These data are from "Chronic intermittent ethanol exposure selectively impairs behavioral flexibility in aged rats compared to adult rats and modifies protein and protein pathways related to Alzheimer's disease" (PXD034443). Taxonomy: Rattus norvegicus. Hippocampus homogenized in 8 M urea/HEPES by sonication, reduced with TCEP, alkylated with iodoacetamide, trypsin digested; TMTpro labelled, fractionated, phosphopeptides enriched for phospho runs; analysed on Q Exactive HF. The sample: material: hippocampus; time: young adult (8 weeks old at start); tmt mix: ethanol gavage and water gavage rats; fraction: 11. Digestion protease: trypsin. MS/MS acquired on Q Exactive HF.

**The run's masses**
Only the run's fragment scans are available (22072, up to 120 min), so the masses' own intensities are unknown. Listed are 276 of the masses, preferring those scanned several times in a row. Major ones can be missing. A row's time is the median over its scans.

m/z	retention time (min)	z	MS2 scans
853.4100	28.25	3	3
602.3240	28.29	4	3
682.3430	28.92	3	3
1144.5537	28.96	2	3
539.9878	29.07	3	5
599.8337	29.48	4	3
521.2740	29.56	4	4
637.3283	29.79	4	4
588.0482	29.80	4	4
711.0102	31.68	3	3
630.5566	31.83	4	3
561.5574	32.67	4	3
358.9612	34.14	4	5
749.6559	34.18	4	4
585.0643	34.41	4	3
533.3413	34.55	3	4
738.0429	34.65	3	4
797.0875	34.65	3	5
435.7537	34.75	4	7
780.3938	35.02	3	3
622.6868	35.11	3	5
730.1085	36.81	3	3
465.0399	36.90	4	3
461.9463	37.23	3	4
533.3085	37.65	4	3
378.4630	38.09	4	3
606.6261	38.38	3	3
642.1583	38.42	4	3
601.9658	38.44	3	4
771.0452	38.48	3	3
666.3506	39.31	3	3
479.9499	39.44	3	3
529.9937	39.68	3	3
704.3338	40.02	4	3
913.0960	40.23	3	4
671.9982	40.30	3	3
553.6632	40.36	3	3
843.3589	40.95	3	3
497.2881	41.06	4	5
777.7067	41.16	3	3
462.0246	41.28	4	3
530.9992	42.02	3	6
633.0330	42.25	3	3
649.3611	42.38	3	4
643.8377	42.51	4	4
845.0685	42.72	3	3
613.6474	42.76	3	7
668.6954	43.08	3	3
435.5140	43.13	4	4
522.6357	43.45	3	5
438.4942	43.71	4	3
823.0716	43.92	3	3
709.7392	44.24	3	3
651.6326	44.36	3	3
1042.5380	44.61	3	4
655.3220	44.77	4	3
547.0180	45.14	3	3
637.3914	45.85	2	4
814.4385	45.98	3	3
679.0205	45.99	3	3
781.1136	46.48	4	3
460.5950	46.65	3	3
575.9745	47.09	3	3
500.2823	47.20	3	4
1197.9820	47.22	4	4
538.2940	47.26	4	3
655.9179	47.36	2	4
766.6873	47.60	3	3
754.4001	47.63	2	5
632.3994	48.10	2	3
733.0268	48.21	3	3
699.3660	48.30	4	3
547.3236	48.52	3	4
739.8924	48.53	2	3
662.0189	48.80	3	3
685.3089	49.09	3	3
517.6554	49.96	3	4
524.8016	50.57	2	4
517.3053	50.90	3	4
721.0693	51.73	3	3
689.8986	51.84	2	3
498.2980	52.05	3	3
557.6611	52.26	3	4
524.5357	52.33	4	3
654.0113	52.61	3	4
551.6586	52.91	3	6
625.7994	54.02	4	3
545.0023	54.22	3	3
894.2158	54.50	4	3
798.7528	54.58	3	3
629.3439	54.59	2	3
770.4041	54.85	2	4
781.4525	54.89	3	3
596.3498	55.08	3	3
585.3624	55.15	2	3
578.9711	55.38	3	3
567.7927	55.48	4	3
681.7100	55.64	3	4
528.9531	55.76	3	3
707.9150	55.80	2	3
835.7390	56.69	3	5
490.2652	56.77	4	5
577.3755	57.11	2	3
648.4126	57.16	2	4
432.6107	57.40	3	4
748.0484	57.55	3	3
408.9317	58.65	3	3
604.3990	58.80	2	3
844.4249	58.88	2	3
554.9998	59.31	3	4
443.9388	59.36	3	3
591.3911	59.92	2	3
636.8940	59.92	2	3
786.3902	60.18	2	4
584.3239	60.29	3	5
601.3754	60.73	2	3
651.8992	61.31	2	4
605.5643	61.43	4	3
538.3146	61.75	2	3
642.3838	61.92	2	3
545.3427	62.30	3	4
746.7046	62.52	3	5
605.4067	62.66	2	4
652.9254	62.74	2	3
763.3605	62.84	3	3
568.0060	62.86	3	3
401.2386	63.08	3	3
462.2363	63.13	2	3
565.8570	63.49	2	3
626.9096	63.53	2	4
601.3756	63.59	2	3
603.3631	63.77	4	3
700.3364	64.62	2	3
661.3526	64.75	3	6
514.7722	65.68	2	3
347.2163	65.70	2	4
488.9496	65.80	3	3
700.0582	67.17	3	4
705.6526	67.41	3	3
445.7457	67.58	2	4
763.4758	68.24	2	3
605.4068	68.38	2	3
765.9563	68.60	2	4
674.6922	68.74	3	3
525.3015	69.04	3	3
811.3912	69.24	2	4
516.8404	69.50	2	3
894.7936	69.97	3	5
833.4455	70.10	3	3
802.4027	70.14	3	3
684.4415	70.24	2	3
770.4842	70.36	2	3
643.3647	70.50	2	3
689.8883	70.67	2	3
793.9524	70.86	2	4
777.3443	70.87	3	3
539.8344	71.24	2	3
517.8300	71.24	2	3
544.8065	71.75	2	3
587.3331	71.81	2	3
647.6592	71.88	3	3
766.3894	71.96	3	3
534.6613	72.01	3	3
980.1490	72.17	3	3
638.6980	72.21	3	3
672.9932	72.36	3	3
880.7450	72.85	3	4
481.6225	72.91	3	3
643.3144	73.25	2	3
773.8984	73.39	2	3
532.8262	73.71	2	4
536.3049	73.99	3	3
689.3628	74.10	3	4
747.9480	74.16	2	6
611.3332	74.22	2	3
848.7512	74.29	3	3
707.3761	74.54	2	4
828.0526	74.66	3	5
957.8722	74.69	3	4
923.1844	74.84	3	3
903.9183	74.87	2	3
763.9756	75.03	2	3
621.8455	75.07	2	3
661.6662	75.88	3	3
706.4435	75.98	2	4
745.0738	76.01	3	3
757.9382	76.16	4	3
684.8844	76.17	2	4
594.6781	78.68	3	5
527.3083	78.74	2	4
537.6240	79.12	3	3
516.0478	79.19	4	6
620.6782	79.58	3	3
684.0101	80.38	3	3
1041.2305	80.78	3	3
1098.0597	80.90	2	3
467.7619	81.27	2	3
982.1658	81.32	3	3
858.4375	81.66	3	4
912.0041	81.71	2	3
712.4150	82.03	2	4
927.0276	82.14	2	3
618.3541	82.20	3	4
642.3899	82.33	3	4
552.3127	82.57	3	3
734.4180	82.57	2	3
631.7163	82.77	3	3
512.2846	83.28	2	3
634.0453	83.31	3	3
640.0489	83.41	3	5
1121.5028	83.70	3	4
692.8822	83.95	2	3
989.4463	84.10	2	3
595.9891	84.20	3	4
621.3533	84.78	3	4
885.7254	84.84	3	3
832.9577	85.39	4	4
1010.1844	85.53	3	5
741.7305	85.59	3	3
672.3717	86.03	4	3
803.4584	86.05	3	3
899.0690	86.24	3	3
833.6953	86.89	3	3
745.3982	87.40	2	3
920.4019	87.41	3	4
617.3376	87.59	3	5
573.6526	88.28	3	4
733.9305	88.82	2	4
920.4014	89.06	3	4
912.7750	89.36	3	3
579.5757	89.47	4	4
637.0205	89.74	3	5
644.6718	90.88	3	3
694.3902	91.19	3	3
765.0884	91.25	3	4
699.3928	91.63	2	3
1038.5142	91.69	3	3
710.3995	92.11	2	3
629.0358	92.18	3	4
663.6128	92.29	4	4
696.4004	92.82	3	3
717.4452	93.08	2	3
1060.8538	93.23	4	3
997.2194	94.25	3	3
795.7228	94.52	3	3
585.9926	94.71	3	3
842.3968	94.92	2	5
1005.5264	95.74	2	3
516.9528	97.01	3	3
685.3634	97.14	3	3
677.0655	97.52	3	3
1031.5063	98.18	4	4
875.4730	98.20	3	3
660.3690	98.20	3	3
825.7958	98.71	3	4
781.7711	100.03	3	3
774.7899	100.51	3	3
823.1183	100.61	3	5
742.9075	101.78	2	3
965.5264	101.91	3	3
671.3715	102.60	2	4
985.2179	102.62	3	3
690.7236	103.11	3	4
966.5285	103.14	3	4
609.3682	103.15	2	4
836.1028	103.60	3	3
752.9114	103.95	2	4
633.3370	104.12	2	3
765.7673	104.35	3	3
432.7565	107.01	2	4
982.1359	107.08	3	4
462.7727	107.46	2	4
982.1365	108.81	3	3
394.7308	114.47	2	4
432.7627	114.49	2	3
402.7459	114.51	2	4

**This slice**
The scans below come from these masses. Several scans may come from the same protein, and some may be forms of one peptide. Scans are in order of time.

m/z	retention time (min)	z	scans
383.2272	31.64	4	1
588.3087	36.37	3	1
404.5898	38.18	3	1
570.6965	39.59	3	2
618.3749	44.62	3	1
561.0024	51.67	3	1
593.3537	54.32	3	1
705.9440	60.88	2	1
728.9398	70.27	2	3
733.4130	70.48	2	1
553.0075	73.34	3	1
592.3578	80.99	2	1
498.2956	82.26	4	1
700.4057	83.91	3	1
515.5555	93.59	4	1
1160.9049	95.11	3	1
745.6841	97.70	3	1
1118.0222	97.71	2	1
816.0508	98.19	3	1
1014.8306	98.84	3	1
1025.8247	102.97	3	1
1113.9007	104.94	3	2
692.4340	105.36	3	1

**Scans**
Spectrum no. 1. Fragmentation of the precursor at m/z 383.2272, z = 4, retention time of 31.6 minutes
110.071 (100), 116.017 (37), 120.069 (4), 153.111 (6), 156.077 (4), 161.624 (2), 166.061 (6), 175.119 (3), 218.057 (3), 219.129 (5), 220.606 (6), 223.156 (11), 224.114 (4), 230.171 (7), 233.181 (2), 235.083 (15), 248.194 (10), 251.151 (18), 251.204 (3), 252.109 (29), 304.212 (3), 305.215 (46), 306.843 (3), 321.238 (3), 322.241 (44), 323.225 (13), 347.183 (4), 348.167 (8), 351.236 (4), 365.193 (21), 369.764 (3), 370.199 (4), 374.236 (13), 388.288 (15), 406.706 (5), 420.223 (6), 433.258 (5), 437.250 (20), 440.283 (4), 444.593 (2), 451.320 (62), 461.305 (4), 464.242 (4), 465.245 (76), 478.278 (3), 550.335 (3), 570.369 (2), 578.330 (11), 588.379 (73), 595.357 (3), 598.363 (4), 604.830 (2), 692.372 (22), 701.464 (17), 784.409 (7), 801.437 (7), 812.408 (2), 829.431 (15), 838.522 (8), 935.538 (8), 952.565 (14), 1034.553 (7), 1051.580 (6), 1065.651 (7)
Candidate: (tmtpro)-C(cam)INHLHK(tmtpro) 0.99
Source protein: Scaffold attachment factor B1 (Safb, O88453)
Explained peaks:
| m/z | ion |
|---|---|
| 110.071 | H immonium |
| 223.156 | internal HL-CO |
| 224.114 | internal NH-CO |
| 251.151 | internal HL |
| 252.109 | internal NH |
| 305.215 | intact tag |
| 351.236 | y3(2+) |
| 365.193 | internal INH |
| 406.706 | b4-NH3(2+) |
| 437.250 | a1 |
| 451.320 | y1 |
| 465.245 | b1 |
| 478.278 | internal INHL |
| 550.335 | a2 |
| 570.369 | y2-H2O |
| 578.330 | b2 |
| 588.379 | y2 |
| 692.372 | b3 |
| 701.464 | y3 |
| 801.437 | a4 |
| 812.408 | b4-NH3 |
| 829.431 | b4 |
| 838.522 | y4 |
| 935.538 | y5-NH3 |
| 952.565 | y5 |
| 1065.651 | y6 |

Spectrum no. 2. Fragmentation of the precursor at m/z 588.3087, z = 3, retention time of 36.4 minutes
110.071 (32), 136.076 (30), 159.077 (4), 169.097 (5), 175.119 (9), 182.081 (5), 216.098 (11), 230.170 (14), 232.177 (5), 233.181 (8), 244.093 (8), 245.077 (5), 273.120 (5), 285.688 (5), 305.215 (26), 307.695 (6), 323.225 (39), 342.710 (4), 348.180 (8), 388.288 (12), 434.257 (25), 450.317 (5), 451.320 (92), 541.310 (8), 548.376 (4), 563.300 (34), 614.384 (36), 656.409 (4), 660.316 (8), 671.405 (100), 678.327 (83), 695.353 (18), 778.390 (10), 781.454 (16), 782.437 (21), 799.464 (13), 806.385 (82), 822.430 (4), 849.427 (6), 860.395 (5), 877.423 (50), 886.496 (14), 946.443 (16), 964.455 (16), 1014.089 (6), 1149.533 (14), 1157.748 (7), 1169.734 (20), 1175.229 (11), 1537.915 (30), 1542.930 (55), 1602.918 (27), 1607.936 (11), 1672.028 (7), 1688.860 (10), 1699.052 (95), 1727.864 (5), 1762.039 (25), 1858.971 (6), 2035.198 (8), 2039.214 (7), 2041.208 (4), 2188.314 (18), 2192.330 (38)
Candidate: (tmtpro)-EEDQASQGYK(tmtpro) 0.99
Source protein: Rho GTPase-activating protein 35 (Arhgap35, P81128)
Explained peaks:
| m/z | ion |
|---|---|
| 136.076 | Y immonium |
| 159.077 | internal AS |
| 216.098 | internal SQ |
| 244.093 | internal DQ |
| 245.077 | internal ED |
| 273.120 | internal SQG |
| 305.215 | intact tag |
| 307.695 | y2(2+) |
| 434.257 | b1 |
| 451.320 | y1 |
| 563.300 | b2 |
| 614.384 | y2 |
| 660.316 | b3-H2O |
| 671.405 | y3 |
| 678.327 | b3 |
| 778.390 | a4 |
| 781.454 | y4-H2O |
| 782.437 | y4-NH3 |
| 799.464 | y4 |
| 806.385 | b4 |
| 849.427 | a5 |
| 860.395 | b5-NH3 |
| 877.423 | b5 |
| 886.496 | y5 |
| 946.443 | b6-H2O |
| 964.455 | b6 |
| 1149.533 | b8 |

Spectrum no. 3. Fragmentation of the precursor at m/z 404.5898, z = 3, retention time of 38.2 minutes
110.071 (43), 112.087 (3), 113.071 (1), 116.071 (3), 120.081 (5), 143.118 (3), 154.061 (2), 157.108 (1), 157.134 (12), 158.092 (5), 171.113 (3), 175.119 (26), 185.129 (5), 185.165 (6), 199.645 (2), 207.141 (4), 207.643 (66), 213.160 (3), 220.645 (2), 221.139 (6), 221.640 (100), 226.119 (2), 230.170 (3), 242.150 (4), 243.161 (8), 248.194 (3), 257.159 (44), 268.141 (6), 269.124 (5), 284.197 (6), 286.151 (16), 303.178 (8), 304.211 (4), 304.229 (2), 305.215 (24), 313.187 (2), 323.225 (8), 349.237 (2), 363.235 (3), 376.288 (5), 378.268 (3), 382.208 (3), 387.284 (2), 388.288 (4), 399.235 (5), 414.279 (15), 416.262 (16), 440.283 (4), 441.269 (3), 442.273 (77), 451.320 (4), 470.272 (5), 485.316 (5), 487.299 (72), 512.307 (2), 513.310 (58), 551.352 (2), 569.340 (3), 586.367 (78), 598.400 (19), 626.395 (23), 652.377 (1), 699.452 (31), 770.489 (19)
Candidate: (tmtpro)-HALVALQR 0.99
Source protein: cGMP-dependent 3',5'-cyclic phosphodiesterase (Pde2a, Q01062)
Explained peaks:
| m/z | ion |
|---|---|
| 110.071 | H immonium |
| 112.087 | R-NH3 immonium |
| 143.118 | internal VA-CO |
| 157.108 | y1-H2O |
| 157.134 | internal AL-CO |
| 158.092 | y1-NH3 |
| 171.113 | internal VA |
| 175.119 | y1 |
| 185.129 | internal AL |
| 185.165 | internal LV-CO |
| 213.160 | internal LV |
| 221.640 | b1(2+) |
| 242.150 | internal LQ |
| 257.159 | b2(2+) |
| 284.197 | internal ALV |
| 286.151 | y2-NH3 |
| 303.178 | y2 |
| 305.215 | intact tag |
| 313.187 | internal ALQ |
| 363.235 | b4(2+) |
| 399.235 | y3-NH3 |
| 414.279 | a1 |
| 416.262 | y3 |
| 442.273 | b1 |
| 470.272 | y4-NH3 |
| 485.316 | a2 |
| 487.299 | y4 |
| 513.310 | b2 |
| 569.340 | y5-NH3 |
| 586.367 | y5 |
| 598.400 | a3 |
| 626.395 | b3 |
| 699.452 | y6 |
| 770.489 | y7 |

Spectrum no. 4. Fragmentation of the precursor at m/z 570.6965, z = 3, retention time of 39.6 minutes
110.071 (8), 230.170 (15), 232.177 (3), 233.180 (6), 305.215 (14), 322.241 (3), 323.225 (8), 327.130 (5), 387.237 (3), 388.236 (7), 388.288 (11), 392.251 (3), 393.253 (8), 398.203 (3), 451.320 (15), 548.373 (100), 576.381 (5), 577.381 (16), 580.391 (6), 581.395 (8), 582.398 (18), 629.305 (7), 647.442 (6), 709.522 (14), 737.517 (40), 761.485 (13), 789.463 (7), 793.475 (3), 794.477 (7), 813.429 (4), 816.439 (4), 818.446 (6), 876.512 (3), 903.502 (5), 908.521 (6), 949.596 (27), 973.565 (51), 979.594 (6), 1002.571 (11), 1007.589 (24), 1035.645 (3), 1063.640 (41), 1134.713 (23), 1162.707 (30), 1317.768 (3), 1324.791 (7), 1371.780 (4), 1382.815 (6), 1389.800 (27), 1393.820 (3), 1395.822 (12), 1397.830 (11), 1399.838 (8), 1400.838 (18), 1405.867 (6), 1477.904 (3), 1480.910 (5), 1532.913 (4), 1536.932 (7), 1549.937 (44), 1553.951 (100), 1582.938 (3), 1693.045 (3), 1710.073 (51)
Candidate: (tmtpro)-K(tmtpro)PDNVPK(tmtpro) 0.99
Source protein: E3 ubiquitin protein ligase (Rnf20, D3ZYQ9)
Explained peaks:
| m/z | ion |
|---|---|
| 305.215 | intact tag |
| 327.130 | internal PDN |
| 451.320 | y1 |
| 548.373 | y2 |
| 647.442 | y3 |
| 709.522 | a1 |
| 737.517 | b1 |
| 761.485 | y4 |
| 876.512 | y5 |
| 949.596 | b3 |
| 973.565 | y6 |
| 1035.645 | a4 |
| 1063.640 | b4 |
| 1134.713 | a5 |
| 1162.707 | b5 |
| 1710.073 | precursor |

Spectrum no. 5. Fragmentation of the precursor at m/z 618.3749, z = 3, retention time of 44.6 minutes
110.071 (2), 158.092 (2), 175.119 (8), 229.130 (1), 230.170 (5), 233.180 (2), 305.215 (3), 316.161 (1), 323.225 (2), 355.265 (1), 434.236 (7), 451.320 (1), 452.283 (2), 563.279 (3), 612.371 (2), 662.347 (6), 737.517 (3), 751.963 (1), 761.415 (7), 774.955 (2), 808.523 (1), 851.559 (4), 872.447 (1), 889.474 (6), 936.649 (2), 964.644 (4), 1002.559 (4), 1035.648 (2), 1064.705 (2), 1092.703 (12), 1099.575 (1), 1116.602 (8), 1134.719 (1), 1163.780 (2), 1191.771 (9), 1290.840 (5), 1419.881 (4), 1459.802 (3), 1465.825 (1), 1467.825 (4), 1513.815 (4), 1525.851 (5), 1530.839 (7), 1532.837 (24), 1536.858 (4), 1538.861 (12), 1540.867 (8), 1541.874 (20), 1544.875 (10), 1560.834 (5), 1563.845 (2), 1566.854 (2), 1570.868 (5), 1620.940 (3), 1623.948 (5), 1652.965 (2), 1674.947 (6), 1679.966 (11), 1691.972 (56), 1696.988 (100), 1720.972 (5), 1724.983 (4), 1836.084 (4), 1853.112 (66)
Candidate: (tmtpro)-K(tmtpro)NLQVVETSAR 0.99
Source protein: Rho GTPase-activating protein 35 (Arhgap35, P81128)
Explained peaks:
| m/z | ion |
|---|---|
| 158.092 | y1-NH3 |
| 175.119 | y1 |
| 229.130 | y2-NH3 |
| 305.215 | intact tag |
| 316.161 | y3-NH3 |
| 434.236 | y4 |
| 563.279 | y5 |
| 612.371 | precursor-H2O(3+) |
| 662.347 | y6 |
| 737.517 | b1 |
| 751.963 | b8-H2O(2+) |
| 761.415 | y7 |
| 851.559 | b2 |
| 872.447 | y8-NH3 |
| 889.474 | y8 |
| 936.649 | a3 |
| 964.644 | b3 |
| 1002.559 | y9 |
| 1064.705 | a4 |
| 1092.703 | b4 |
| 1099.575 | y10-NH3 |
| 1116.602 | y10 |
| 1163.780 | a5 |
| 1191.771 | b5 |
| 1290.840 | b6 |
| 1419.881 | b7 |
| 1853.112 | precursor |

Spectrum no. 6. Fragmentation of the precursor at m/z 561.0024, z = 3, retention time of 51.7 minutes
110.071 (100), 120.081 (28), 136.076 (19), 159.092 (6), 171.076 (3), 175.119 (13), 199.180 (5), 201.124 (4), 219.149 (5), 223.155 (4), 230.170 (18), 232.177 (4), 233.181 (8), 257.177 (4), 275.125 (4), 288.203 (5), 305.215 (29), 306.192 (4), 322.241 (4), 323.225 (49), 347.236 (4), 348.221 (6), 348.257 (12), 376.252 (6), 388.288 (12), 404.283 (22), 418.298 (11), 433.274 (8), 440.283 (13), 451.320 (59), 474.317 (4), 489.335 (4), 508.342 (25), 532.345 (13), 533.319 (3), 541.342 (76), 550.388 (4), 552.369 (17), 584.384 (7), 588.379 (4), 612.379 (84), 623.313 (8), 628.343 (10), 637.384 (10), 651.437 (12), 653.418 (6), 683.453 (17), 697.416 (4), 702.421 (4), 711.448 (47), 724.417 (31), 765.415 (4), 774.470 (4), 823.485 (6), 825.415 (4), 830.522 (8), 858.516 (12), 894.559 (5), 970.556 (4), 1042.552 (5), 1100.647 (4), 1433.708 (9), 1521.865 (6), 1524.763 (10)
Candidate: (tmtpro)-VHAVFVSEGK(tmtpro) 0.99
Source protein: Coronin-1A (Coro1a, Q91ZN1)
Explained peaks:
| m/z | ion |
|---|---|
| 110.071 | H immonium |
| 120.081 | F immonium |
| 305.215 | intact tag |
| 404.283 | b1 |
| 451.320 | y1 |
| 508.342 | y2 |
| 541.342 | b2 |
| 584.384 | a3 |
| 612.379 | b3 |
| 637.384 | y3 |
| 683.453 | a4 |
| 711.448 | b4 |
| 724.417 | y4 |
| 823.485 | y5 |
| 830.522 | a5 |
| 858.516 | b5 |
| 970.556 | y6 |

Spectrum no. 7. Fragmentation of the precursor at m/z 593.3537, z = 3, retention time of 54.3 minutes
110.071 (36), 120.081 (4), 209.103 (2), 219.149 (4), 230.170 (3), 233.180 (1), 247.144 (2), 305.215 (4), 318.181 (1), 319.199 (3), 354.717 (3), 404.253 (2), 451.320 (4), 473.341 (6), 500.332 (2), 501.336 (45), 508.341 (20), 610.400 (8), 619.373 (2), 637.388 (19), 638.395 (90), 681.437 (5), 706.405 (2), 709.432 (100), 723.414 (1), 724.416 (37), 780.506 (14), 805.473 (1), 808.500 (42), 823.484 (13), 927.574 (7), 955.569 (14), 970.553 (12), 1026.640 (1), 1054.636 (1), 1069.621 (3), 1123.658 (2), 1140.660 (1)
Relative to scan 6, this peptide measures about 97.05 Da heavier. The peaks in common include that scan's y1, y2, y3, y4, y5 and y6. Shifted by that mass: that scan's b1 to 501.336 (b2 here), b2 to 638.395 (b3 here), b3 to 709.432 (b4 here), b4 to 808.500 (b5 here), b5 to 955.569 (b6 here).
Candidate: (tmtpro)-PVHAVFVSEGK(tmtpro) 0.99
Source protein: Coronin-1A (Coro1a, Q91ZN1)
Explained peaks:
| m/z | ion |
|---|---|
| 110.071 | H immonium |
| 120.081 | F immonium |
| 209.103 | internal HA |
| 219.149 | internal VF-CO |
| 247.144 | internal VF |
| 305.215 | intact tag |
| 318.181 | internal AVF |
| 319.199 | y3(2+) |
| 451.320 | y1 |
| 473.341 | a2 |
| 501.336 | b2 |
| 508.341 | y2 |
| 610.400 | a3 |
| 619.373 | y3-H2O |
| 637.388 | y3 |
| 638.395 | b3 |
| 681.437 | a4 |
| 706.405 | y4-H2O |
| 709.432 | b4 |
| 724.416 | y4 |
| 780.506 | a5 |
| 805.473 | y5-H2O |
| 808.500 | b5 |
| 823.484 | y5 |
| 927.574 | a6 |
| 955.569 | b6 |
| 970.553 | y6 |
| 1026.640 | a7 |
| 1054.636 | b7 |
| 1069.621 | y7 |
| 1123.658 | b8-H2O |
| 1140.660 | y8 |

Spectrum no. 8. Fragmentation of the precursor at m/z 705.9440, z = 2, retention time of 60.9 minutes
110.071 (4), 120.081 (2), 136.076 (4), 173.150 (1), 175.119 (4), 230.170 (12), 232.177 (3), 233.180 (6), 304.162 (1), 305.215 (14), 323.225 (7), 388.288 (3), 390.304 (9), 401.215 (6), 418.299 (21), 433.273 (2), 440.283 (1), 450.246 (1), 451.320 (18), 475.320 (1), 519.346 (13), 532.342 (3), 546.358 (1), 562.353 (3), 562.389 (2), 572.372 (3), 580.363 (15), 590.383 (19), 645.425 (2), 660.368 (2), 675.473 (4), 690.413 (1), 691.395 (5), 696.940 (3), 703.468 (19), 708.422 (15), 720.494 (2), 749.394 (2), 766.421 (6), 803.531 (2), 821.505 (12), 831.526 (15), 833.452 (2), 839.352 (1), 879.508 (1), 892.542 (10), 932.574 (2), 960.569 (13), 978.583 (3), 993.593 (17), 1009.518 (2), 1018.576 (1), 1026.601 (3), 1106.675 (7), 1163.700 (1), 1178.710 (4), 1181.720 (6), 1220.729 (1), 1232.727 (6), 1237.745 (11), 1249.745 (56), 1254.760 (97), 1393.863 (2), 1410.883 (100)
Candidate: (tmtpro)-LTALQEK(tmtpro) 0.99
Source protein: Sarcolemmal membrane-associated protein (Slmap, A0A8I6AWK8)
Explained peaks:
| m/z | ion |
|---|---|
| 305.215 | intact tag |
| 390.304 | a1 |
| 418.299 | b1 |
| 451.320 | y1 |
| 519.346 | b2 |
| 562.353 | y2-H2O |
| 562.389 | a3 |
| 572.372 | b3-H2O |
| 580.363 | y2 |
| 590.383 | b3 |
| 675.473 | a4 |
| 690.413 | y3-H2O |
| 691.395 | y3-NH3 |
| 696.940 | precursor-H2O(2+) |
| 703.468 | b4 |
| 708.422 | y3 |
| 803.531 | a5 |
| 821.505 | y4 |
| 831.526 | b5 |
| 892.542 | y5 |
| 932.574 | a6 |
| 960.569 | b6 |
| 993.593 | y6 |
| 1410.883 | precursor |

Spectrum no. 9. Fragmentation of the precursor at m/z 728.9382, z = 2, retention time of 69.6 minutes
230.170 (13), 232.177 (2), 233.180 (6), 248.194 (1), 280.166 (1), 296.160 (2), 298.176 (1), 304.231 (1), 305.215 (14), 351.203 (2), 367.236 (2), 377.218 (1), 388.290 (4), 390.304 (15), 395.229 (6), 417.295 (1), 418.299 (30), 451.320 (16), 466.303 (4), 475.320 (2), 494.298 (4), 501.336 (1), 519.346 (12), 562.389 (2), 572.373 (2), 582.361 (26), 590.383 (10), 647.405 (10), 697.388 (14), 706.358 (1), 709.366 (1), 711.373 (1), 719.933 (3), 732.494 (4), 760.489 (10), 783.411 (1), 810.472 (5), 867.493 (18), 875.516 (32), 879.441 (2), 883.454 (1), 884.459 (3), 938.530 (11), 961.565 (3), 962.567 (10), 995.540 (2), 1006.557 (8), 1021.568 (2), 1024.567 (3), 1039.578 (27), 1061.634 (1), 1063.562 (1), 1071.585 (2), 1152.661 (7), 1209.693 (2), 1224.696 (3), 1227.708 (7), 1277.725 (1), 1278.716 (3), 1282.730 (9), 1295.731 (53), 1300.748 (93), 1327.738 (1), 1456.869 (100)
Candidate: (tmtpro)-ITAGLDMK(tmtpro) 0.99
Source protein: T-complex protein 1 subunit beta (Cct2, Q5XIM9)
Explained peaks:
| m/z | ion |
|---|---|
| 305.215 | intact tag |
| 390.304 | a1 |
| 418.299 | b1 |
| 451.320 | y1 |
| 501.336 | b2-H2O |
| 519.346 | b2 |
| 562.389 | a3 |
| 572.373 | b3-H2O |
| 582.361 | y2 |
| 590.383 | b3 |
| 647.405 | b4 |
| 697.388 | y3 |
| 719.933 | precursor-H2O(2+) |
| 732.494 | a5 |
| 760.489 | b5 |
| 810.472 | y4 |
| 867.493 | y5 |
| 875.516 | b6 |
| 938.530 | y6 |
| 1006.557 | b7 |
| 1021.568 | y7-H2O |
| 1039.578 | y7 |
| 1456.869 | precursor |

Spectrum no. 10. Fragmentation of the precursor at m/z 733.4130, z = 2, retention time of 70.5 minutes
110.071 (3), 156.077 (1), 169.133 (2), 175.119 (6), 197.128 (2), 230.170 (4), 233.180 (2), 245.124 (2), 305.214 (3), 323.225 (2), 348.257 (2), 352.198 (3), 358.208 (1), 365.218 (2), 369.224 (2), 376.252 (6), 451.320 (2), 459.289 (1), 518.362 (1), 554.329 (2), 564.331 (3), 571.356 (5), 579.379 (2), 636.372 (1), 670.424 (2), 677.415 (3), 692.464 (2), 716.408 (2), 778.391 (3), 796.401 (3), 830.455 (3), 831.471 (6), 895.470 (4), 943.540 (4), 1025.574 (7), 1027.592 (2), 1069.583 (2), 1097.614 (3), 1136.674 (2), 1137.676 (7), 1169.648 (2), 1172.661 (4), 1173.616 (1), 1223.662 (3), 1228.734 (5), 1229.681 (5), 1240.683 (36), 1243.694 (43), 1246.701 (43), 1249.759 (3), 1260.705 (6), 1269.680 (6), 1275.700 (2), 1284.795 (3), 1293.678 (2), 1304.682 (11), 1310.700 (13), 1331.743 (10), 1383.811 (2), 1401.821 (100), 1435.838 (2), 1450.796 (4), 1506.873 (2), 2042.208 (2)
Candidate: (tmtpro)-AM(ox)LC(cam)VPVISR 0.90
Source protein: cGMP-dependent 3',5'-cyclic phosphodiesterase (Pde2a, Q01062)
Explained peaks:
| m/z | ion |
|---|---|
| 175.119 | y1 |
| 245.124 | y2-NH3 |
| 305.214 | intact tag |
| 348.257 | a1 |
| 358.208 | y3-NH3 |
| 376.252 | b1 |
| 459.289 | b2-CH4SO |
| 554.329 | y5-NH3 |
| 571.356 | y5 |
| 636.372 | b3 |
| 670.424 | y6 |
| 778.391 | b4-H2O |
| 796.401 | b4 |
| 830.455 | y7 |
| 831.471 | b5-CH4SO |
| 895.470 | b5 |
| 943.540 | y8 |
| 1027.592 | b7-CH4SO |

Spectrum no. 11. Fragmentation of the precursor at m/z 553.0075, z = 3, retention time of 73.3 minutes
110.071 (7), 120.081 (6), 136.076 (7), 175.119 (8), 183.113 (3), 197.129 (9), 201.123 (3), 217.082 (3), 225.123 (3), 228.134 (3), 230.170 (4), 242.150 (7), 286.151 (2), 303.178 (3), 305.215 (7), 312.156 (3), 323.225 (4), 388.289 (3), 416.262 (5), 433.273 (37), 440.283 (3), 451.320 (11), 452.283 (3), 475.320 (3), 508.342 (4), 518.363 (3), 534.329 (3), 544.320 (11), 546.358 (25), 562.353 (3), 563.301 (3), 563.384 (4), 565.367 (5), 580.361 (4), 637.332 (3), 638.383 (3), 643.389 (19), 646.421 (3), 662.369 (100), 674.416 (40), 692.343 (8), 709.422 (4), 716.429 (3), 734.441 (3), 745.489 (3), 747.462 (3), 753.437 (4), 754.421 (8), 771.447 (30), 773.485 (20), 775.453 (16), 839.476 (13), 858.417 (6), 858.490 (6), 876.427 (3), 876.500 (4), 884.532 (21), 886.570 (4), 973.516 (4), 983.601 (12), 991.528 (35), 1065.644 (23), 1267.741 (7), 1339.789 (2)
Candidate: (tmtpro)-QIQVLQVQLQR 0.99
Source protein: Sarcolemmal membrane-associated protein (Slmap, A0A8I6AWK8)
Explained peaks:
| m/z | ion |
|---|---|
| 175.119 | y1 |
| 228.134 | internal QV |
| 242.150 | internal IQ |
| 286.151 | y2-NH3 |
| 303.178 | y2 |
| 305.215 | intact tag |
| 416.262 | y3 |
| 433.273 | b1 |
| 518.363 | a2 |
| 544.320 | y4 |
| 546.358 | b2 |
| 643.389 | y5 |
| 646.421 | a3 |
| 674.416 | b3 |
| 745.489 | a4 |
| 754.421 | y6-NH3 |
| 771.447 | y6 |
| 773.485 | b4 |
| 884.532 | y7 |
| 886.570 | b5 |
| 983.601 | y8 |

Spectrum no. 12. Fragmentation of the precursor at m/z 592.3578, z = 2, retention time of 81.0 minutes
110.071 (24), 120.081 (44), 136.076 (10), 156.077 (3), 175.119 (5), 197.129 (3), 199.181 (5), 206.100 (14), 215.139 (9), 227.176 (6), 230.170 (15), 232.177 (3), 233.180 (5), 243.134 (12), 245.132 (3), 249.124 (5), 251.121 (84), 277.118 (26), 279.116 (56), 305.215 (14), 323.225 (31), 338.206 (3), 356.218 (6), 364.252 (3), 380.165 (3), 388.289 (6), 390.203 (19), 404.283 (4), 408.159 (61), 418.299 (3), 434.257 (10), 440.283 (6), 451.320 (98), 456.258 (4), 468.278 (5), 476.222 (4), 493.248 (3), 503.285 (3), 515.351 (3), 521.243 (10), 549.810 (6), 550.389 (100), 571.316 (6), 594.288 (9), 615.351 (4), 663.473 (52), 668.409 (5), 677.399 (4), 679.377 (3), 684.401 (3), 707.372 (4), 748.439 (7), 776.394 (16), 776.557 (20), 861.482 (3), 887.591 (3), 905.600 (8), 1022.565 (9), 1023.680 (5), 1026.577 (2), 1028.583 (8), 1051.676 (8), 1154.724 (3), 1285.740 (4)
Candidate: MFELLVK(tmtpro) 0.98
Source protein: RAB11-binding protein RELCH (Relch, A0A8I6AUX6)
Explained peaks:
| m/z | ion |
|---|---|
| 120.081 | F immonium |
| 199.181 | internal LL-CO |
| 215.139 | internal EL-CO |
| 227.176 | internal LL |
| 243.134 | internal EL |
| 249.124 | internal FE-CO |
| 251.121 | a2 |
| 277.118 | internal FE |
| 279.116 | b2 |
| 305.215 | intact tag |
| 338.206 | internal ELL-H2O |
| 356.218 | internal ELL |
| 380.165 | a3 |
| 390.203 | internal FEL |
| 408.159 | b3 |
| 451.320 | y1 |
| 493.248 | a4 |
| 503.285 | internal FELL |
| 521.243 | b4 |
| 550.389 | y2 |
| 663.473 | y3 |
| 776.557 | y4 |
| 887.591 | y5-H2O |
| 905.600 | y5 |

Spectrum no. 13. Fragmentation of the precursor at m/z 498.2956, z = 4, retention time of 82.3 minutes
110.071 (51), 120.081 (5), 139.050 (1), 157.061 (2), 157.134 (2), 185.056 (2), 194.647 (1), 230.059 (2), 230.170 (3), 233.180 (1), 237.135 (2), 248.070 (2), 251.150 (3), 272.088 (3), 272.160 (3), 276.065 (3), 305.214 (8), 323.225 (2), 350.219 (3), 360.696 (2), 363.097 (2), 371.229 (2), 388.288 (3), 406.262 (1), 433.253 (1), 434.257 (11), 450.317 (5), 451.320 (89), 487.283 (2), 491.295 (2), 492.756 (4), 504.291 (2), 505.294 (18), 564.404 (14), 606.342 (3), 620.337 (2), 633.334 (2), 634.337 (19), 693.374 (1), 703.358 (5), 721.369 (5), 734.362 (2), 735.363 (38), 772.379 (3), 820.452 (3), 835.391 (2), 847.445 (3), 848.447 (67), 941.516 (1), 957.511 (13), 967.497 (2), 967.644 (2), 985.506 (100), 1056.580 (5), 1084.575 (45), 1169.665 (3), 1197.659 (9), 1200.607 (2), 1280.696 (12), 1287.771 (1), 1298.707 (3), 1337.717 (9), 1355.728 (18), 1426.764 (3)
Candidate: (tmtpro)-WEDIHVITGALK(tmtpro) 0.99
Source protein: Rho GTPase-activating protein 12 (Arhgap12, A0A8I6AN18)
Explained peaks:
| m/z | ion |
|---|---|
| 110.071 | H immonium |
| 237.135 | internal HV |
| 251.150 | internal IH |
| 272.160 | internal ITG |
| 305.214 | intact tag |
| 350.219 | internal IHV |
| 371.229 | internal VITG |
| 451.320 | y1 |
| 491.295 | b1 |
| 564.404 | y2 |
| 620.337 | b2 |
| 735.363 | b3 |
| 820.452 | a4 |
| 848.447 | b4 |
| 957.511 | a5 |
| 967.497 | b5-H2O |
| 985.506 | b5 |
| 1056.580 | a6 |
| 1084.575 | b6 |
| 1169.665 | a7 |
| 1197.659 | b7 |
| 1280.696 | b8-H2O |
| 1298.707 | b8 |
| 1337.717 | b9-H2O |
| 1355.728 | b9 |
| 1426.764 | b10 |

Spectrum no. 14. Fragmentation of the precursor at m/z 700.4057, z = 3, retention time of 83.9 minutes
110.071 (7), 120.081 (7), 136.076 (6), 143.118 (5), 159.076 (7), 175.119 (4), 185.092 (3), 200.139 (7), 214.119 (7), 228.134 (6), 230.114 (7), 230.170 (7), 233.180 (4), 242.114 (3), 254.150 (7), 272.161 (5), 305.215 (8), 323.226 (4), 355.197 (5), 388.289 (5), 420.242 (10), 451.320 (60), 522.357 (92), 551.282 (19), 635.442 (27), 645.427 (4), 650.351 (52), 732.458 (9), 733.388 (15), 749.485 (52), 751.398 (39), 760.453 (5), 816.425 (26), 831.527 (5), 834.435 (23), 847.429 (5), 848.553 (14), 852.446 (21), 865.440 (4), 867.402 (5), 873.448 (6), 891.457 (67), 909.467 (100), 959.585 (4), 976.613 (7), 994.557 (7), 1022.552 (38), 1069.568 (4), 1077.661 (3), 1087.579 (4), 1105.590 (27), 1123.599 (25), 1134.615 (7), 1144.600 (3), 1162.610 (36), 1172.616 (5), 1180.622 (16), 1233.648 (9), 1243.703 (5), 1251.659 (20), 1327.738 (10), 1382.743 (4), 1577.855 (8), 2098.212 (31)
Candidate: (tmtpro)-DMVTTGLTGAVNLAK(tmtpro) 0.99
Source protein: Perilipin 4 (Plin4, M0R7S5)
Explained peaks:
| m/z | ion |
|---|---|
| 159.076 | internal TG |
| 200.139 | internal NL-CO |
| 214.119 | internal VN |
| 228.134 | internal NL |
| 230.114 | internal TGA |
| 254.150 | internal TGL-H2O |
| 272.161 | internal TGL |
| 305.215 | intact tag |
| 420.242 | b1 |
| 451.320 | y1 |
| 522.357 | y2 |
| 551.282 | b2 |
| 635.442 | y3 |
| 650.351 | b3 |
| 732.458 | y4-NH3 |
| 733.388 | b4-H2O |
| 749.485 | y4 |
| 751.398 | b4 |
| 831.527 | y5-NH3 |
| 834.435 | b5-H2O |
| 848.553 | y5 |
| 852.446 | b5 |
| 891.457 | b6-H2O |
| 909.467 | b6 |
| 959.585 | y7-NH3 |
| 976.613 | y7 |
| 994.557 | a7 |
| 1022.552 | b7 |
| 1077.661 | y8 |
| 1105.590 | b8-H2O |
| 1123.599 | b8 |
| 1162.610 | b9-H2O |
| 1180.622 | b9 |
| 1233.648 | b10-H2O |
| 1251.659 | b10 |
| 1577.855 | b13 |

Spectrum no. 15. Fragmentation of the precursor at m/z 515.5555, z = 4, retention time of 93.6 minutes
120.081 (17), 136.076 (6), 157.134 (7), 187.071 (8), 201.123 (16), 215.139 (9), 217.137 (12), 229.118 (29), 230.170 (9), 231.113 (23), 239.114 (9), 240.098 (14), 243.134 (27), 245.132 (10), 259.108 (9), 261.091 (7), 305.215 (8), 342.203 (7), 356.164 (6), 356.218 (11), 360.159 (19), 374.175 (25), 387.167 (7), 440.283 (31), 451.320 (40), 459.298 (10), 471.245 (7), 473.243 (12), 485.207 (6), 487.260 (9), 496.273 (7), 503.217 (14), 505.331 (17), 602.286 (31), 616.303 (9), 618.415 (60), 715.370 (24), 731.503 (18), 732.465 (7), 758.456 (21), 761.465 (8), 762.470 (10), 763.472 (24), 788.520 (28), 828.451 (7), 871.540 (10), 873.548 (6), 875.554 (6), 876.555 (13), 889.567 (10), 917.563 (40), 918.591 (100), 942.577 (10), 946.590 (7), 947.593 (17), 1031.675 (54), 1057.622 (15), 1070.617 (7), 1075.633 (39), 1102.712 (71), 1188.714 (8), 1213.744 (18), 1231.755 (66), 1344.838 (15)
Candidate: not identified

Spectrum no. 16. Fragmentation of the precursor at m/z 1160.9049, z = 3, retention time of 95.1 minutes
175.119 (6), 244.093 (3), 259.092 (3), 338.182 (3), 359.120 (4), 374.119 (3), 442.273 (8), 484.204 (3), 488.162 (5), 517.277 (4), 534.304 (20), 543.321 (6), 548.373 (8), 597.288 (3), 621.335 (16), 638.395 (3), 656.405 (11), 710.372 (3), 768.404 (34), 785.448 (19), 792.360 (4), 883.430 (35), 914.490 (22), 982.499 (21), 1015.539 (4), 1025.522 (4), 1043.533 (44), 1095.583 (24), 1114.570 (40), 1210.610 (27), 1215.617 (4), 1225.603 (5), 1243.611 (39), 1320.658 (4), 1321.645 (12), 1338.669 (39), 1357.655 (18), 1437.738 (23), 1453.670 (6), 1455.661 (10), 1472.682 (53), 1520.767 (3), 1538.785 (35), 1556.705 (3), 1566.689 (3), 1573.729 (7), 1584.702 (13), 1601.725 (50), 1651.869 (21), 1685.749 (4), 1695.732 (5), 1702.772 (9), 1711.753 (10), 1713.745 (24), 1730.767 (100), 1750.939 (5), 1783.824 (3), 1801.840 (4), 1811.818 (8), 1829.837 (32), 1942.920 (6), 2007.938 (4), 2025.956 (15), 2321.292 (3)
Candidate: (tmtpro)-HTLEEEAENDEEVLTVQDLVDFSPVYR 0.99
Source protein: Exocyst complex component 6 (Exoc6, O54923)
Explained peaks:
| m/z | ion |
|---|---|
| 175.119 | y1 |
| 244.093 | internal EN |
| 259.092 | internal EE |
| 338.182 | y2 |
| 359.120 | internal END |
| 374.119 | internal DEE |
| 442.273 | b1 |
| 488.162 | internal ENDE |
| 517.277 | y4-NH3 |
| 534.304 | y4 |
| 543.321 | b2 |
| 621.335 | y5 |
| 638.395 | b3-H2O |
| 656.405 | b3 |
| 710.372 | y12-H2O(2+) |
| 768.404 | y6 |
| 785.448 | b4 |
| 792.360 | b11-H2O(2+) |
| 883.430 | y7 |
| 914.490 | b5 |
| 982.499 | y8 |
| 1015.539 | a6 |
| 1025.522 | b6-H2O |
| 1043.533 | b6 |
| 1095.583 | y9 |
| 1114.570 | b7 |
| 1210.610 | y10 |
| 1215.617 | a8 |
| 1225.603 | b8-H2O |
| 1243.611 | b8 |
| 1320.658 | y11-H2O |
| 1321.645 | y11-NH3 |
| 1338.669 | y11 |
| 1357.655 | b9 |
| 1437.738 | y12 |
| 1455.661 | b10-NH3 |
| 1472.682 | b10 |
| 1520.767 | y13-H2O |
| 1538.785 | y13 |
| 1573.729 | a11 |
| 1584.702 | b11-NH3 |
| 1601.725 | b11 |
| 1651.869 | y14 |
| 1702.772 | a12 |
| 1713.745 | b12-NH3 |
| 1730.767 | b12 |
| 1750.939 | y15 |
| 1801.840 | a13 |
| 1811.818 | b13-H2O |
| 1829.837 | b13 |
| 1942.920 | b14 |
| 2025.956 | b15-H2O |

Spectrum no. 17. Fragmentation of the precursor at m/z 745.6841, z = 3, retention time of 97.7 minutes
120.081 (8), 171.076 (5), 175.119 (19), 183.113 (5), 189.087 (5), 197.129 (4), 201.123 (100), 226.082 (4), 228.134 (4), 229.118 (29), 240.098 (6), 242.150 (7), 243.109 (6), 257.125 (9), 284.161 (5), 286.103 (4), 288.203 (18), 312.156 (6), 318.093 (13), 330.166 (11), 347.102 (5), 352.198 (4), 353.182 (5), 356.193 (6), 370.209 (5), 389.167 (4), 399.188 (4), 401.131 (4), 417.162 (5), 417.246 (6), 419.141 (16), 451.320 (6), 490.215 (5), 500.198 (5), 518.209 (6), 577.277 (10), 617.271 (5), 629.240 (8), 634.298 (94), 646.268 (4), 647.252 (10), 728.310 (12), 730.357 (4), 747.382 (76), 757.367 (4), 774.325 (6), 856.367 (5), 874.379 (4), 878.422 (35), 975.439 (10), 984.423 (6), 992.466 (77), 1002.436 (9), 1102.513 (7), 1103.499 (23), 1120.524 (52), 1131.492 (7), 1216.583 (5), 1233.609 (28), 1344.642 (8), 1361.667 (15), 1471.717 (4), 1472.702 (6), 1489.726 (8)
Candidate: DLTSDDVQQLQNMLGC(cam)ELR 0.99
Source protein: cGMP-dependent 3',5'-cyclic phosphodiesterase (Pde2a, Q01062)
Explained peaks:
| m/z | ion |
|---|---|
| 171.076 | internal TS-H2O |
| 175.119 | y1 |
| 189.087 | internal TS |
| 201.123 | a2 |
| 228.134 | internal VQ |
| 229.118 | b2 |
| 242.150 | internal QL |
| 243.109 | internal QN |
| 257.125 | internal QQ |
| 288.203 | y2 |
| 312.156 | b3-H2O |
| 318.093 | internal SDD |
| 330.166 | b3 |
| 347.102 | internal GC(cam)E |
| 356.193 | internal VQQ |
| 370.209 | internal QQL |
| 399.188 | b4-H2O |
| 417.162 | internal SDDV |
| 417.246 | y3 |
| 419.141 | internal TSDD |
| 577.277 | y4 |
| 617.271 | y5-NH3 |
| 629.240 | b6-H2O |
| 634.298 | y5 |
| 647.252 | b6 |
| 728.310 | b7-H2O |
| 730.357 | y6-NH3 |
| 747.382 | y6 |
| 856.367 | b8-H2O |
| 874.379 | b8 |
| 878.422 | y7 |
| 975.439 | y8-NH3 |
| 984.423 | b9-H2O |
| 992.466 | y8 |
| 1002.436 | b9 |
| 1102.513 | y9-H2O |
| 1103.499 | y9-NH3 |
| 1120.524 | y9 |
| 1216.583 | y10-NH3 |
| 1233.609 | y10 |
| 1344.642 | y11-NH3 |
| 1361.667 | y11 |
| 1471.717 | y12-H2O |
| 1472.702 | y12-NH3 |
| 1489.726 | y12 |

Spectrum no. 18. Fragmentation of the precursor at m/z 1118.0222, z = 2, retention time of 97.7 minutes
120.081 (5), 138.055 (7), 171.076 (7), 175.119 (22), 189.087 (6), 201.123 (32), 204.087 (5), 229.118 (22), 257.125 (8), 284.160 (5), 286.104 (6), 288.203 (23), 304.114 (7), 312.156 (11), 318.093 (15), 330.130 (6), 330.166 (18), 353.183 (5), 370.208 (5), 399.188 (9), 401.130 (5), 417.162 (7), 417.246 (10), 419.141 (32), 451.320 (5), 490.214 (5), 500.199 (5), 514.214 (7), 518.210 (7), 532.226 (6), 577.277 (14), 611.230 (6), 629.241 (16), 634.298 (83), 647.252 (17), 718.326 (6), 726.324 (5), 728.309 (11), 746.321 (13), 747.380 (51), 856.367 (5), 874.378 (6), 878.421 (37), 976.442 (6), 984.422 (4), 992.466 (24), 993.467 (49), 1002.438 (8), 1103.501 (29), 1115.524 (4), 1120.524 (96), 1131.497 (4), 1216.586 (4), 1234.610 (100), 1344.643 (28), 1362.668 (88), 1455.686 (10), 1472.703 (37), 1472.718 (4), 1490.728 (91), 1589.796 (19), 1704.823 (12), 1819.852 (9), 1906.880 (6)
The same neutral mass as scan 17, at another charge and at about the same time. Recurring here: that scan's y2, y3, y4, y5, y6, y7, y8 and y9.
Candidate: DLTSDDVQQLQNMLGC(cam)ELR 0.99
Source protein: cGMP-dependent 3',5'-cyclic phosphodiesterase (Pde2a, Q01062)
Explained peaks:
| m/z | ion |
|---|---|
| 171.076 | internal TS-H2O |
| 175.119 | y1 |
| 189.087 | internal TS |
| 201.123 | a2 |
| 229.118 | b2 |
| 257.125 | internal QQ |
| 286.104 | internal TSD-H2O |
| 288.203 | y2 |
| 304.114 | internal TSD |
| 312.156 | b3-H2O |
| 318.093 | internal SDD |
| 330.130 | internal DDV |
| 330.166 | b3 |
| 370.208 | internal QQL |
| 399.188 | b4-H2O |
| 417.162 | internal SDDV |
| 417.246 | y3 |
| 419.141 | internal TSDD |
| 514.214 | b5-H2O |
| 532.226 | b5 |
| 577.277 | y4 |
| 629.241 | b6-H2O |
| 634.298 | y5 |
| 647.252 | b6 |
| 718.326 | a7 |
| 728.309 | b7-H2O |
| 746.321 | b7 |
| 747.380 | y6 |
| 856.367 | b8-H2O |
| 874.378 | b8 |
| 878.421 | y7 |
| 984.422 | b9-H2O |
| 992.466 | y8 |
| 1002.438 | b9 |
| 1103.501 | y9-NH3 |
| 1115.524 | b10 |
| 1120.524 | y9 |
| 1216.586 | y10-NH3 |
| 1344.643 | y11-NH3 |
| 1472.703 | y12-NH3 |

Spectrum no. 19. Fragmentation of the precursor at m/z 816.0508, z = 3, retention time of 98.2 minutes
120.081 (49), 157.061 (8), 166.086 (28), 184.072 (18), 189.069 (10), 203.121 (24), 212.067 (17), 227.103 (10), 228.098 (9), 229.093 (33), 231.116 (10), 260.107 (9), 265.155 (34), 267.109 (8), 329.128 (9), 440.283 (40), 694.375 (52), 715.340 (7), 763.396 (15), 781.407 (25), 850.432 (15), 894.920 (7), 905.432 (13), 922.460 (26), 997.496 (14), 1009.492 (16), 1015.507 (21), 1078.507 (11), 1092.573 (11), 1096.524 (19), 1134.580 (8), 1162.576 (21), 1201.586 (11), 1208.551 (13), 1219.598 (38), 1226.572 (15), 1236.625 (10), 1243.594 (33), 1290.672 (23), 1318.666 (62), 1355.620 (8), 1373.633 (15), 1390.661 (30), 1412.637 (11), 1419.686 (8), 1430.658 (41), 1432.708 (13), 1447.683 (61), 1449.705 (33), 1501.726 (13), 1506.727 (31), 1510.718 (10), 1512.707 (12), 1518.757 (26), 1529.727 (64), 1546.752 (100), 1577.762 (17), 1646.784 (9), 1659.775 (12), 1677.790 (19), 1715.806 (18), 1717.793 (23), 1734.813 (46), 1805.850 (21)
Candidate: (tmtpro)-NNPEYSSFFGVMGASSAMVF 0.99
Source protein: V-type proton ATPase 16 kDa proteolipid subunit c (Atp6v0c, P63081)
Explained peaks:
| m/z | ion |
|---|---|
| 120.081 | F immonium |
| 166.086 | y1 |
| 189.069 | internal MG |
| 203.121 | internal VM-CO |
| 227.103 | internal PE |
| 231.116 | internal VM |
| 260.107 | internal MGA |
| 265.155 | y2 |
| 905.432 | b5-NH3 |
| 922.460 | b5 |
| 1009.492 | b6 |
| 1078.507 | b7-H2O |
| 1096.524 | b7 |
| 1226.572 | b8-NH3 |
| 1243.594 | b8 |
| 1373.633 | b9-NH3 |
| 1390.661 | b9 |
| 1419.686 | a10 |
| 1430.658 | b10-NH3 |
| 1447.683 | b10 |
| 1518.757 | a11 |
| 1529.727 | b11-NH3 |
| 1546.752 | b11 |
| 1659.775 | b12-H2O |
| 1677.790 | b12 |
| 1717.793 | b13-NH3 |
| 1734.813 | b13 |
| 1805.850 | b14 |

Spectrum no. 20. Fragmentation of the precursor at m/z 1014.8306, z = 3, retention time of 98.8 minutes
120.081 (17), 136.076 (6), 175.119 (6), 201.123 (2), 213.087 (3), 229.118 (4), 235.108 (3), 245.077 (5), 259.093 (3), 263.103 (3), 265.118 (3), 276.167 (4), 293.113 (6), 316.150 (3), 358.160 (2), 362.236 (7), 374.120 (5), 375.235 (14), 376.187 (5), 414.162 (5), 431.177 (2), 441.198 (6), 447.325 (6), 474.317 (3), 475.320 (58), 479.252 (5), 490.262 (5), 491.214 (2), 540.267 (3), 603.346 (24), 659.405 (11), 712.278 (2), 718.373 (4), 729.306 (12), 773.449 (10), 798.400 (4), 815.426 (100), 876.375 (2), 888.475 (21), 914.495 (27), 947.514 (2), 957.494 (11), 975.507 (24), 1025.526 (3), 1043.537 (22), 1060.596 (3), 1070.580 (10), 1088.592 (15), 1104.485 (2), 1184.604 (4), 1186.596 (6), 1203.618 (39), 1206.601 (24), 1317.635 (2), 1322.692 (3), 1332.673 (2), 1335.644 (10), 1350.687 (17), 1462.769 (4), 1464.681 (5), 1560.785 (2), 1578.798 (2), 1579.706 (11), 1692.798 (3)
Candidate: (tmtpro)-GLPSNN(deam)SLDFLDEEYEVPDLDVTR 0.98
Source protein: cGMP-dependent 3',5'-cyclic phosphodiesterase (Pde2a, Q01062)
Explained peaks:
| m/z | ion |
|---|---|
| 120.081 | F immonium |
| 136.076 | Y immonium |
| 175.119 | y1 |
| 201.123 | internal SL |
| 213.087 | internal PD |
| 229.118 | internal LD |
| 235.108 | internal DF-CO |
| 245.077 | internal DE |
| 259.093 | internal EE |
| 263.103 | internal DF |
| 265.118 | internal EY-CO |
| 276.167 | y2 |
| 293.113 | internal EY |
| 316.150 | internal N(deam)SL |
| 358.160 | internal LDE |
| 362.236 | b1 |
| 374.120 | internal DEE |
| 375.235 | y3 |
| 376.187 | internal LDF |
| 414.162 | internal PSNN(deam) |
| 431.177 | internal N(deam)SLD |
| 441.198 | internal EVPD |
| 447.325 | a2 |
| 475.320 | b2 |
| 490.262 | y4 |
| 491.214 | internal DFLD |
| 540.267 | internal PDLDV |
| 603.346 | y5 |
| 659.405 | b4 |
| 718.373 | y6 |
| 773.449 | b5 |
| 798.400 | y7-NH3 |
| 815.426 | y7 |
| 888.475 | b6 |
| 914.495 | y8 |
| 947.514 | a7 |
| 957.494 | b7-H2O |
| 975.507 | b7 |
| 1025.526 | y9-H2O |
| 1043.537 | y9 |
| 1060.596 | a8 |
| 1070.580 | b8-H2O |
| 1088.592 | b8 |
| 1186.596 | b9-NH3 |
| 1203.618 | b9 |
| 1206.601 | y10 |
| 1317.635 | y11-H2O |
| 1322.692 | a10 |
| 1332.673 | b10-H2O |
| 1335.644 | y11 |
| 1350.687 | b10 |
| 1464.681 | y12 |
| 1560.785 | b12-H2O |
| 1578.798 | b12 |
| 1579.706 | y13 |
| 1692.798 | y14 |

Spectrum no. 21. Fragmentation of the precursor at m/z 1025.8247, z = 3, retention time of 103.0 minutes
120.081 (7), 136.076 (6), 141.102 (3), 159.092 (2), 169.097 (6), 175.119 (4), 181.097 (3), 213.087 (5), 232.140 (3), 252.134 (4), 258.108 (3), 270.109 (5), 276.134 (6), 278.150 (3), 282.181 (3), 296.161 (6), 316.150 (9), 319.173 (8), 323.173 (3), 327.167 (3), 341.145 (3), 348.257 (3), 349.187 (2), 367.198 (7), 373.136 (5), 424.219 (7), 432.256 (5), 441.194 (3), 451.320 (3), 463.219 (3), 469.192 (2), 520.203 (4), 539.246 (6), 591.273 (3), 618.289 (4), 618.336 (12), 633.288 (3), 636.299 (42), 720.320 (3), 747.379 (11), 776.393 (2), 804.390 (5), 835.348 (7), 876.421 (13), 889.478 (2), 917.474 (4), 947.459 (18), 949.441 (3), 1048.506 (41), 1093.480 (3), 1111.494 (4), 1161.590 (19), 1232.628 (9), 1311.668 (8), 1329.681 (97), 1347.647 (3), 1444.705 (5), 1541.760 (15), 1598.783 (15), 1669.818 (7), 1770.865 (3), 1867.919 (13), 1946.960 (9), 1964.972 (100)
Candidate: SDLFQEDLYPPTAGPDPALTAEEWLSGR 0.99
Source protein: Coronin-1A (Coro1a, Q91ZN1)
Explained peaks:
| m/z | ion |
|---|---|
| 120.081 | F immonium |
| 136.076 | Y immonium |
| 141.102 | internal PA-CO |
| 159.092 | W immonium |
| 169.097 | internal PA |
| 175.119 | y1 |
| 213.087 | internal PD |
| 232.140 | y2 |
| 258.108 | internal QE |
| 270.109 | internal GPD |
| 276.134 | internal FQ |
| 278.150 | internal PPT-H2O |
| 282.181 | internal PAL |
| 296.161 | internal PPT |
| 316.150 | b3 |
| 319.173 | y3 |
| 327.167 | internal PTAG |
| 341.145 | internal AGPD |
| 367.198 | internal PPTA |
| 373.136 | internal QED |
| 424.219 | internal PPTAG |
| 432.256 | y4 |
| 463.219 | b4 |
| 520.203 | internal FQED |
| 539.246 | internal PTAGPD |
| 591.273 | b5 |
| 618.336 | y5 |
| 720.320 | b6 |
| 747.379 | y6 |
| 835.348 | b7 |
| 876.421 | y7 |
| 947.459 | y8 |
| 1048.506 | y9 |
| 1093.480 | b9-H2O |
| 1111.494 | b9 |
| 1161.590 | y10 |
| 1232.628 | y11 |
| 1311.668 | y12-H2O |
| 1329.681 | y12 |
| 1444.705 | y13 |
| 1541.760 | y14 |
| 1598.783 | y15 |
| 1669.818 | y16 |
| 1770.865 | y17 |
| 1867.919 | y18 |
| 1946.960 | y19-H2O |
| 1964.972 | y19 |

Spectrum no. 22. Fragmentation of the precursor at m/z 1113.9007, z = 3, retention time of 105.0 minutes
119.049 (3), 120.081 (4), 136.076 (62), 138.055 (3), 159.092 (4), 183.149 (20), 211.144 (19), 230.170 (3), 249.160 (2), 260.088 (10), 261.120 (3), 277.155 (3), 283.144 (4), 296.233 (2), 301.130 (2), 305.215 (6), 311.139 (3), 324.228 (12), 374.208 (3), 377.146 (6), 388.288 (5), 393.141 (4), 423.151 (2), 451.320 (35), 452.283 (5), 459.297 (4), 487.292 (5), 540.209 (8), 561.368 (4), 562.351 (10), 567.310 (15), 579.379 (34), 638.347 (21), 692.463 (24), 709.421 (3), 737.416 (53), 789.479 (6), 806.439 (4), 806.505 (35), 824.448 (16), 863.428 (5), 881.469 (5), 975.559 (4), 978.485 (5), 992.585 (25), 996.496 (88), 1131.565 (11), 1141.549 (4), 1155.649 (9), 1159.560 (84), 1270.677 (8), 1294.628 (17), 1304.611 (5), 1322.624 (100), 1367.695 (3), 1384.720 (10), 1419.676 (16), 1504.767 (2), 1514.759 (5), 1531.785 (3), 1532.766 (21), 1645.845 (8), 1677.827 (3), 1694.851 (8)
Candidate: (tmtpro)-FDAVSGDYYPIIYFNDYWNLQK(tmtpro) 0.99
Source protein: CLPTM1 regulator of GABA type A receptor forward trafficking (Clptm1, A0ABK0M049)
Explained peaks:
| m/z | ion |
|---|---|
| 120.081 | F immonium |
| 136.076 | Y immonium |
| 159.092 | W immonium |
| 183.149 | internal PI-CO |
| 211.144 | internal PI |
| 249.160 | internal IY-CO |
| 260.088 | internal SGD |
| 277.155 | internal IY |
| 283.144 | internal YF-CO |
| 301.130 | internal WN |
| 305.215 | intact tag |
| 311.139 | internal YF |
| 324.228 | internal PII |
| 374.208 | internal YPI |
| 377.146 | internal FND |
| 393.141 | internal NDY |
| 423.151 | internal SGDY |
| 451.320 | y1 |
| 452.283 | b1 |
| 487.292 | internal YPII |
| 540.209 | internal YFND |
| 561.368 | y2-H2O |
| 562.351 | y2-NH3 |
| 567.310 | b2 |
| 579.379 | y2 |
| 638.347 | b3 |
| 692.463 | y3 |
| 709.421 | a4 |
| 737.416 | b4 |
| 789.479 | y4-NH3 |
| 806.439 | b5-H2O |
| 806.505 | y4 |
| 824.448 | b5 |
| 881.469 | b6 |
| 975.559 | y5-NH3 |
| 978.485 | b7-H2O |
| 992.585 | y5 |
| 996.496 | b7 |
| 1131.565 | a8 |
| 1141.549 | b8-H2O |
| 1155.649 | y6 |
| 1159.560 | b8 |
| 1270.677 | y7 |
| 1294.628 | a9 |
| 1304.611 | b9-H2O |
| 1322.624 | b9 |
| 1367.695 | y8-NH3 |
| 1384.720 | y8 |
| 1419.676 | b10 |
| 1504.767 | a11 |
| 1514.759 | b11-H2O |
| 1531.785 | y9 |
| 1532.766 | b11 |
| 1645.845 | b12 |
| 1677.827 | y10-NH3 |
| 1694.851 | y10 |

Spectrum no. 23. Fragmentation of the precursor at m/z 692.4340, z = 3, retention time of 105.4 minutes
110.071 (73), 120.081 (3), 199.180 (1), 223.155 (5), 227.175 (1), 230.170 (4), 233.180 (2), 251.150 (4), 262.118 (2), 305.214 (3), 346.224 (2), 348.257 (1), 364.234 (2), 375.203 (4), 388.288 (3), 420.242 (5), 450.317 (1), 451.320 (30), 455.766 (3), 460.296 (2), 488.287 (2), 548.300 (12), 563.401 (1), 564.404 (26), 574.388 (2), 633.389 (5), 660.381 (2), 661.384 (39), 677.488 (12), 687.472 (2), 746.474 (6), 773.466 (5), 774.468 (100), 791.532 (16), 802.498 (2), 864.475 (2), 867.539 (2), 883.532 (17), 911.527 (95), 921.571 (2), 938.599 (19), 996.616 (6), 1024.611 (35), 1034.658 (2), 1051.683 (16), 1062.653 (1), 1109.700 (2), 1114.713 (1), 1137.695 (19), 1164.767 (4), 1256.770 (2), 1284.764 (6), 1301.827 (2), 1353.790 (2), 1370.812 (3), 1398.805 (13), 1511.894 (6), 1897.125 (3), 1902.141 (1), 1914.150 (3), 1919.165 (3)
Candidate: (tmtpro)-DQLLHILFNLIK(tmtpro) 0.99
Source protein: RAB11-binding protein RELCH (Relch, A0A8I6AUX6)
Explained peaks:
| m/z | ion |
|---|---|
| 110.071 | H immonium |
| 120.081 | F immonium |
| 199.180 | internal LL-CO |
| 223.155 | internal LH-CO |
| 227.175 | internal LL |
| 251.150 | internal LH |
| 262.118 | internal FN |
| 305.214 | intact tag |
| 364.234 | internal LLH |
| 375.203 | internal LFN |
| 420.242 | b1 |
| 451.320 | y1 |
| 488.287 | internal ILFN |
| 548.300 | b2 |
| 564.404 | y2 |
| 633.389 | a3 |
| 661.384 | b3 |
| 677.488 | y3 |
| 746.474 | a4 |
| 774.468 | b4 |
| 791.532 | y4 |
| 883.532 | a5 |
| 911.527 | b5 |
| 921.571 | y5-NH3 |
| 938.599 | y5 |
| 996.616 | a6 |
| 1024.611 | b6 |
| 1034.658 | y6-NH3 |
| 1051.683 | y6 |
| 1109.700 | a7 |
| 1137.695 | b7 |
| 1164.767 | y7 |
| 1256.770 | a8 |
| 1284.764 | b8 |
| 1301.827 | y8 |
| 1370.812 | a9 |
| 1398.805 | b9 |
| 1511.894 | b10 |

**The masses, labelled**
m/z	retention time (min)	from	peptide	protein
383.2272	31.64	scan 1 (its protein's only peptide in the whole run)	(tmtpro)-C(cam)INHLHK(tmtpro)	Safb (rests on one peptide)
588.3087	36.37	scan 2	(tmtpro)-EEDQASQGYK(tmtpro)	Arhgap35
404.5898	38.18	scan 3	(tmtpro)-HALVALQR	Pde2a
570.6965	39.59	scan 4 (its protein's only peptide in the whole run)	(tmtpro)-K(tmtpro)PDNVPK(tmtpro)	Rnf20 (rests on one peptide)
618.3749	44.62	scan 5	(tmtpro)-K(tmtpro)NLQVVETSAR	Arhgap35
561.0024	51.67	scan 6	(tmtpro)-VHAVFVSEGK(tmtpro)	Coro1a
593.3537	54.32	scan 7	(tmtpro)-PVHAVFVSEGK(tmtpro)	Coro1a
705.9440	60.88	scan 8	(tmtpro)-LTALQEK(tmtpro)	Slmap
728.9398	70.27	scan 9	(tmtpro)-ITAGLDMK(tmtpro)	Cct2
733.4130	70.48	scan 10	(tmtpro)-AM(ox)LC(cam)VPVISR	Pde2a
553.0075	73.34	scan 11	(tmtpro)-QIQVLQVQLQR	Slmap
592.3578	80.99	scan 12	MFELLVK(tmtpro)	Relch
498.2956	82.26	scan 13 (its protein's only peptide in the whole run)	(tmtpro)-WEDIHVITGALK(tmtpro)	Arhgap12 (rests on one peptide)
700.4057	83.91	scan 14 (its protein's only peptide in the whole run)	(tmtpro)-DMVTTGLTGAVNLAK(tmtpro)	Plin4 (rests on one peptide)
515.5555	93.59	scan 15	unknown	-
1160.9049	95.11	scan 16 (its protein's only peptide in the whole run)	(tmtpro)-HTLEEEAENDEEVLTVQDLVDFSPVYR	Exoc6 (rests on one peptide)
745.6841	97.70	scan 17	DLTSDDVQQLQNMLGC(cam)ELR	Pde2a
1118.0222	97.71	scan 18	DLTSDDVQQLQNMLGC(cam)ELR	Pde2a
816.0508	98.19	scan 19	(tmtpro)-NNPEYSSFFGVMGASSAMVF	Atp6v0c
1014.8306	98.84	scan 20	(tmtpro)-GLPSNN(deam)SLDFLDEEYEVPDLDVTR	Pde2a
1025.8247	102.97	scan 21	SDLFQEDLYPPTAGPDPALTAEEWLSGR	Coro1a
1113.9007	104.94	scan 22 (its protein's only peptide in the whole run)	(tmtpro)-FDAVSGDYYPIIYFNDYWNLQK(tmtpro)	Clptm1 (rests on one peptide)
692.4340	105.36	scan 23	(tmtpro)-DQLLHILFNLIK(tmtpro)	Relch

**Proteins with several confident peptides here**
- Scans 2 and 5: 2 peptides of Rho GTPase-activating protein 35 (Arhgap35, P81128). These scans cover residues 221-231 and 1190-1199 of its 1499 residues.
- Scans 3, 10, 17, 18 and 20: 4 peptides of cGMP-dependent 3',5'-cyclic phosphodiesterase (Pde2a, Q01062). These scans cover residues 174-181, 298-326 and 894-917 of its 928 residues.
- Scans 6, 7 and 21: 3 peptides of Coronin-1A (Coro1a, Q91ZN1). These scans cover residues 223-233 and 356-383 of its 461 residues.
- Scans 8 and 11: 2 peptides of Sarcolemmal membrane-associated protein (Slmap, A0A8I6AWK8). These scans cover residues 374-380 and 506-516 of its 790 residues.
- Scans 12 and 23: 2 peptides of RAB11-binding protein RELCH (Relch, A0A8I6AUX6). These scans cover residues 562-573 and 985-991 of its 1214 residues.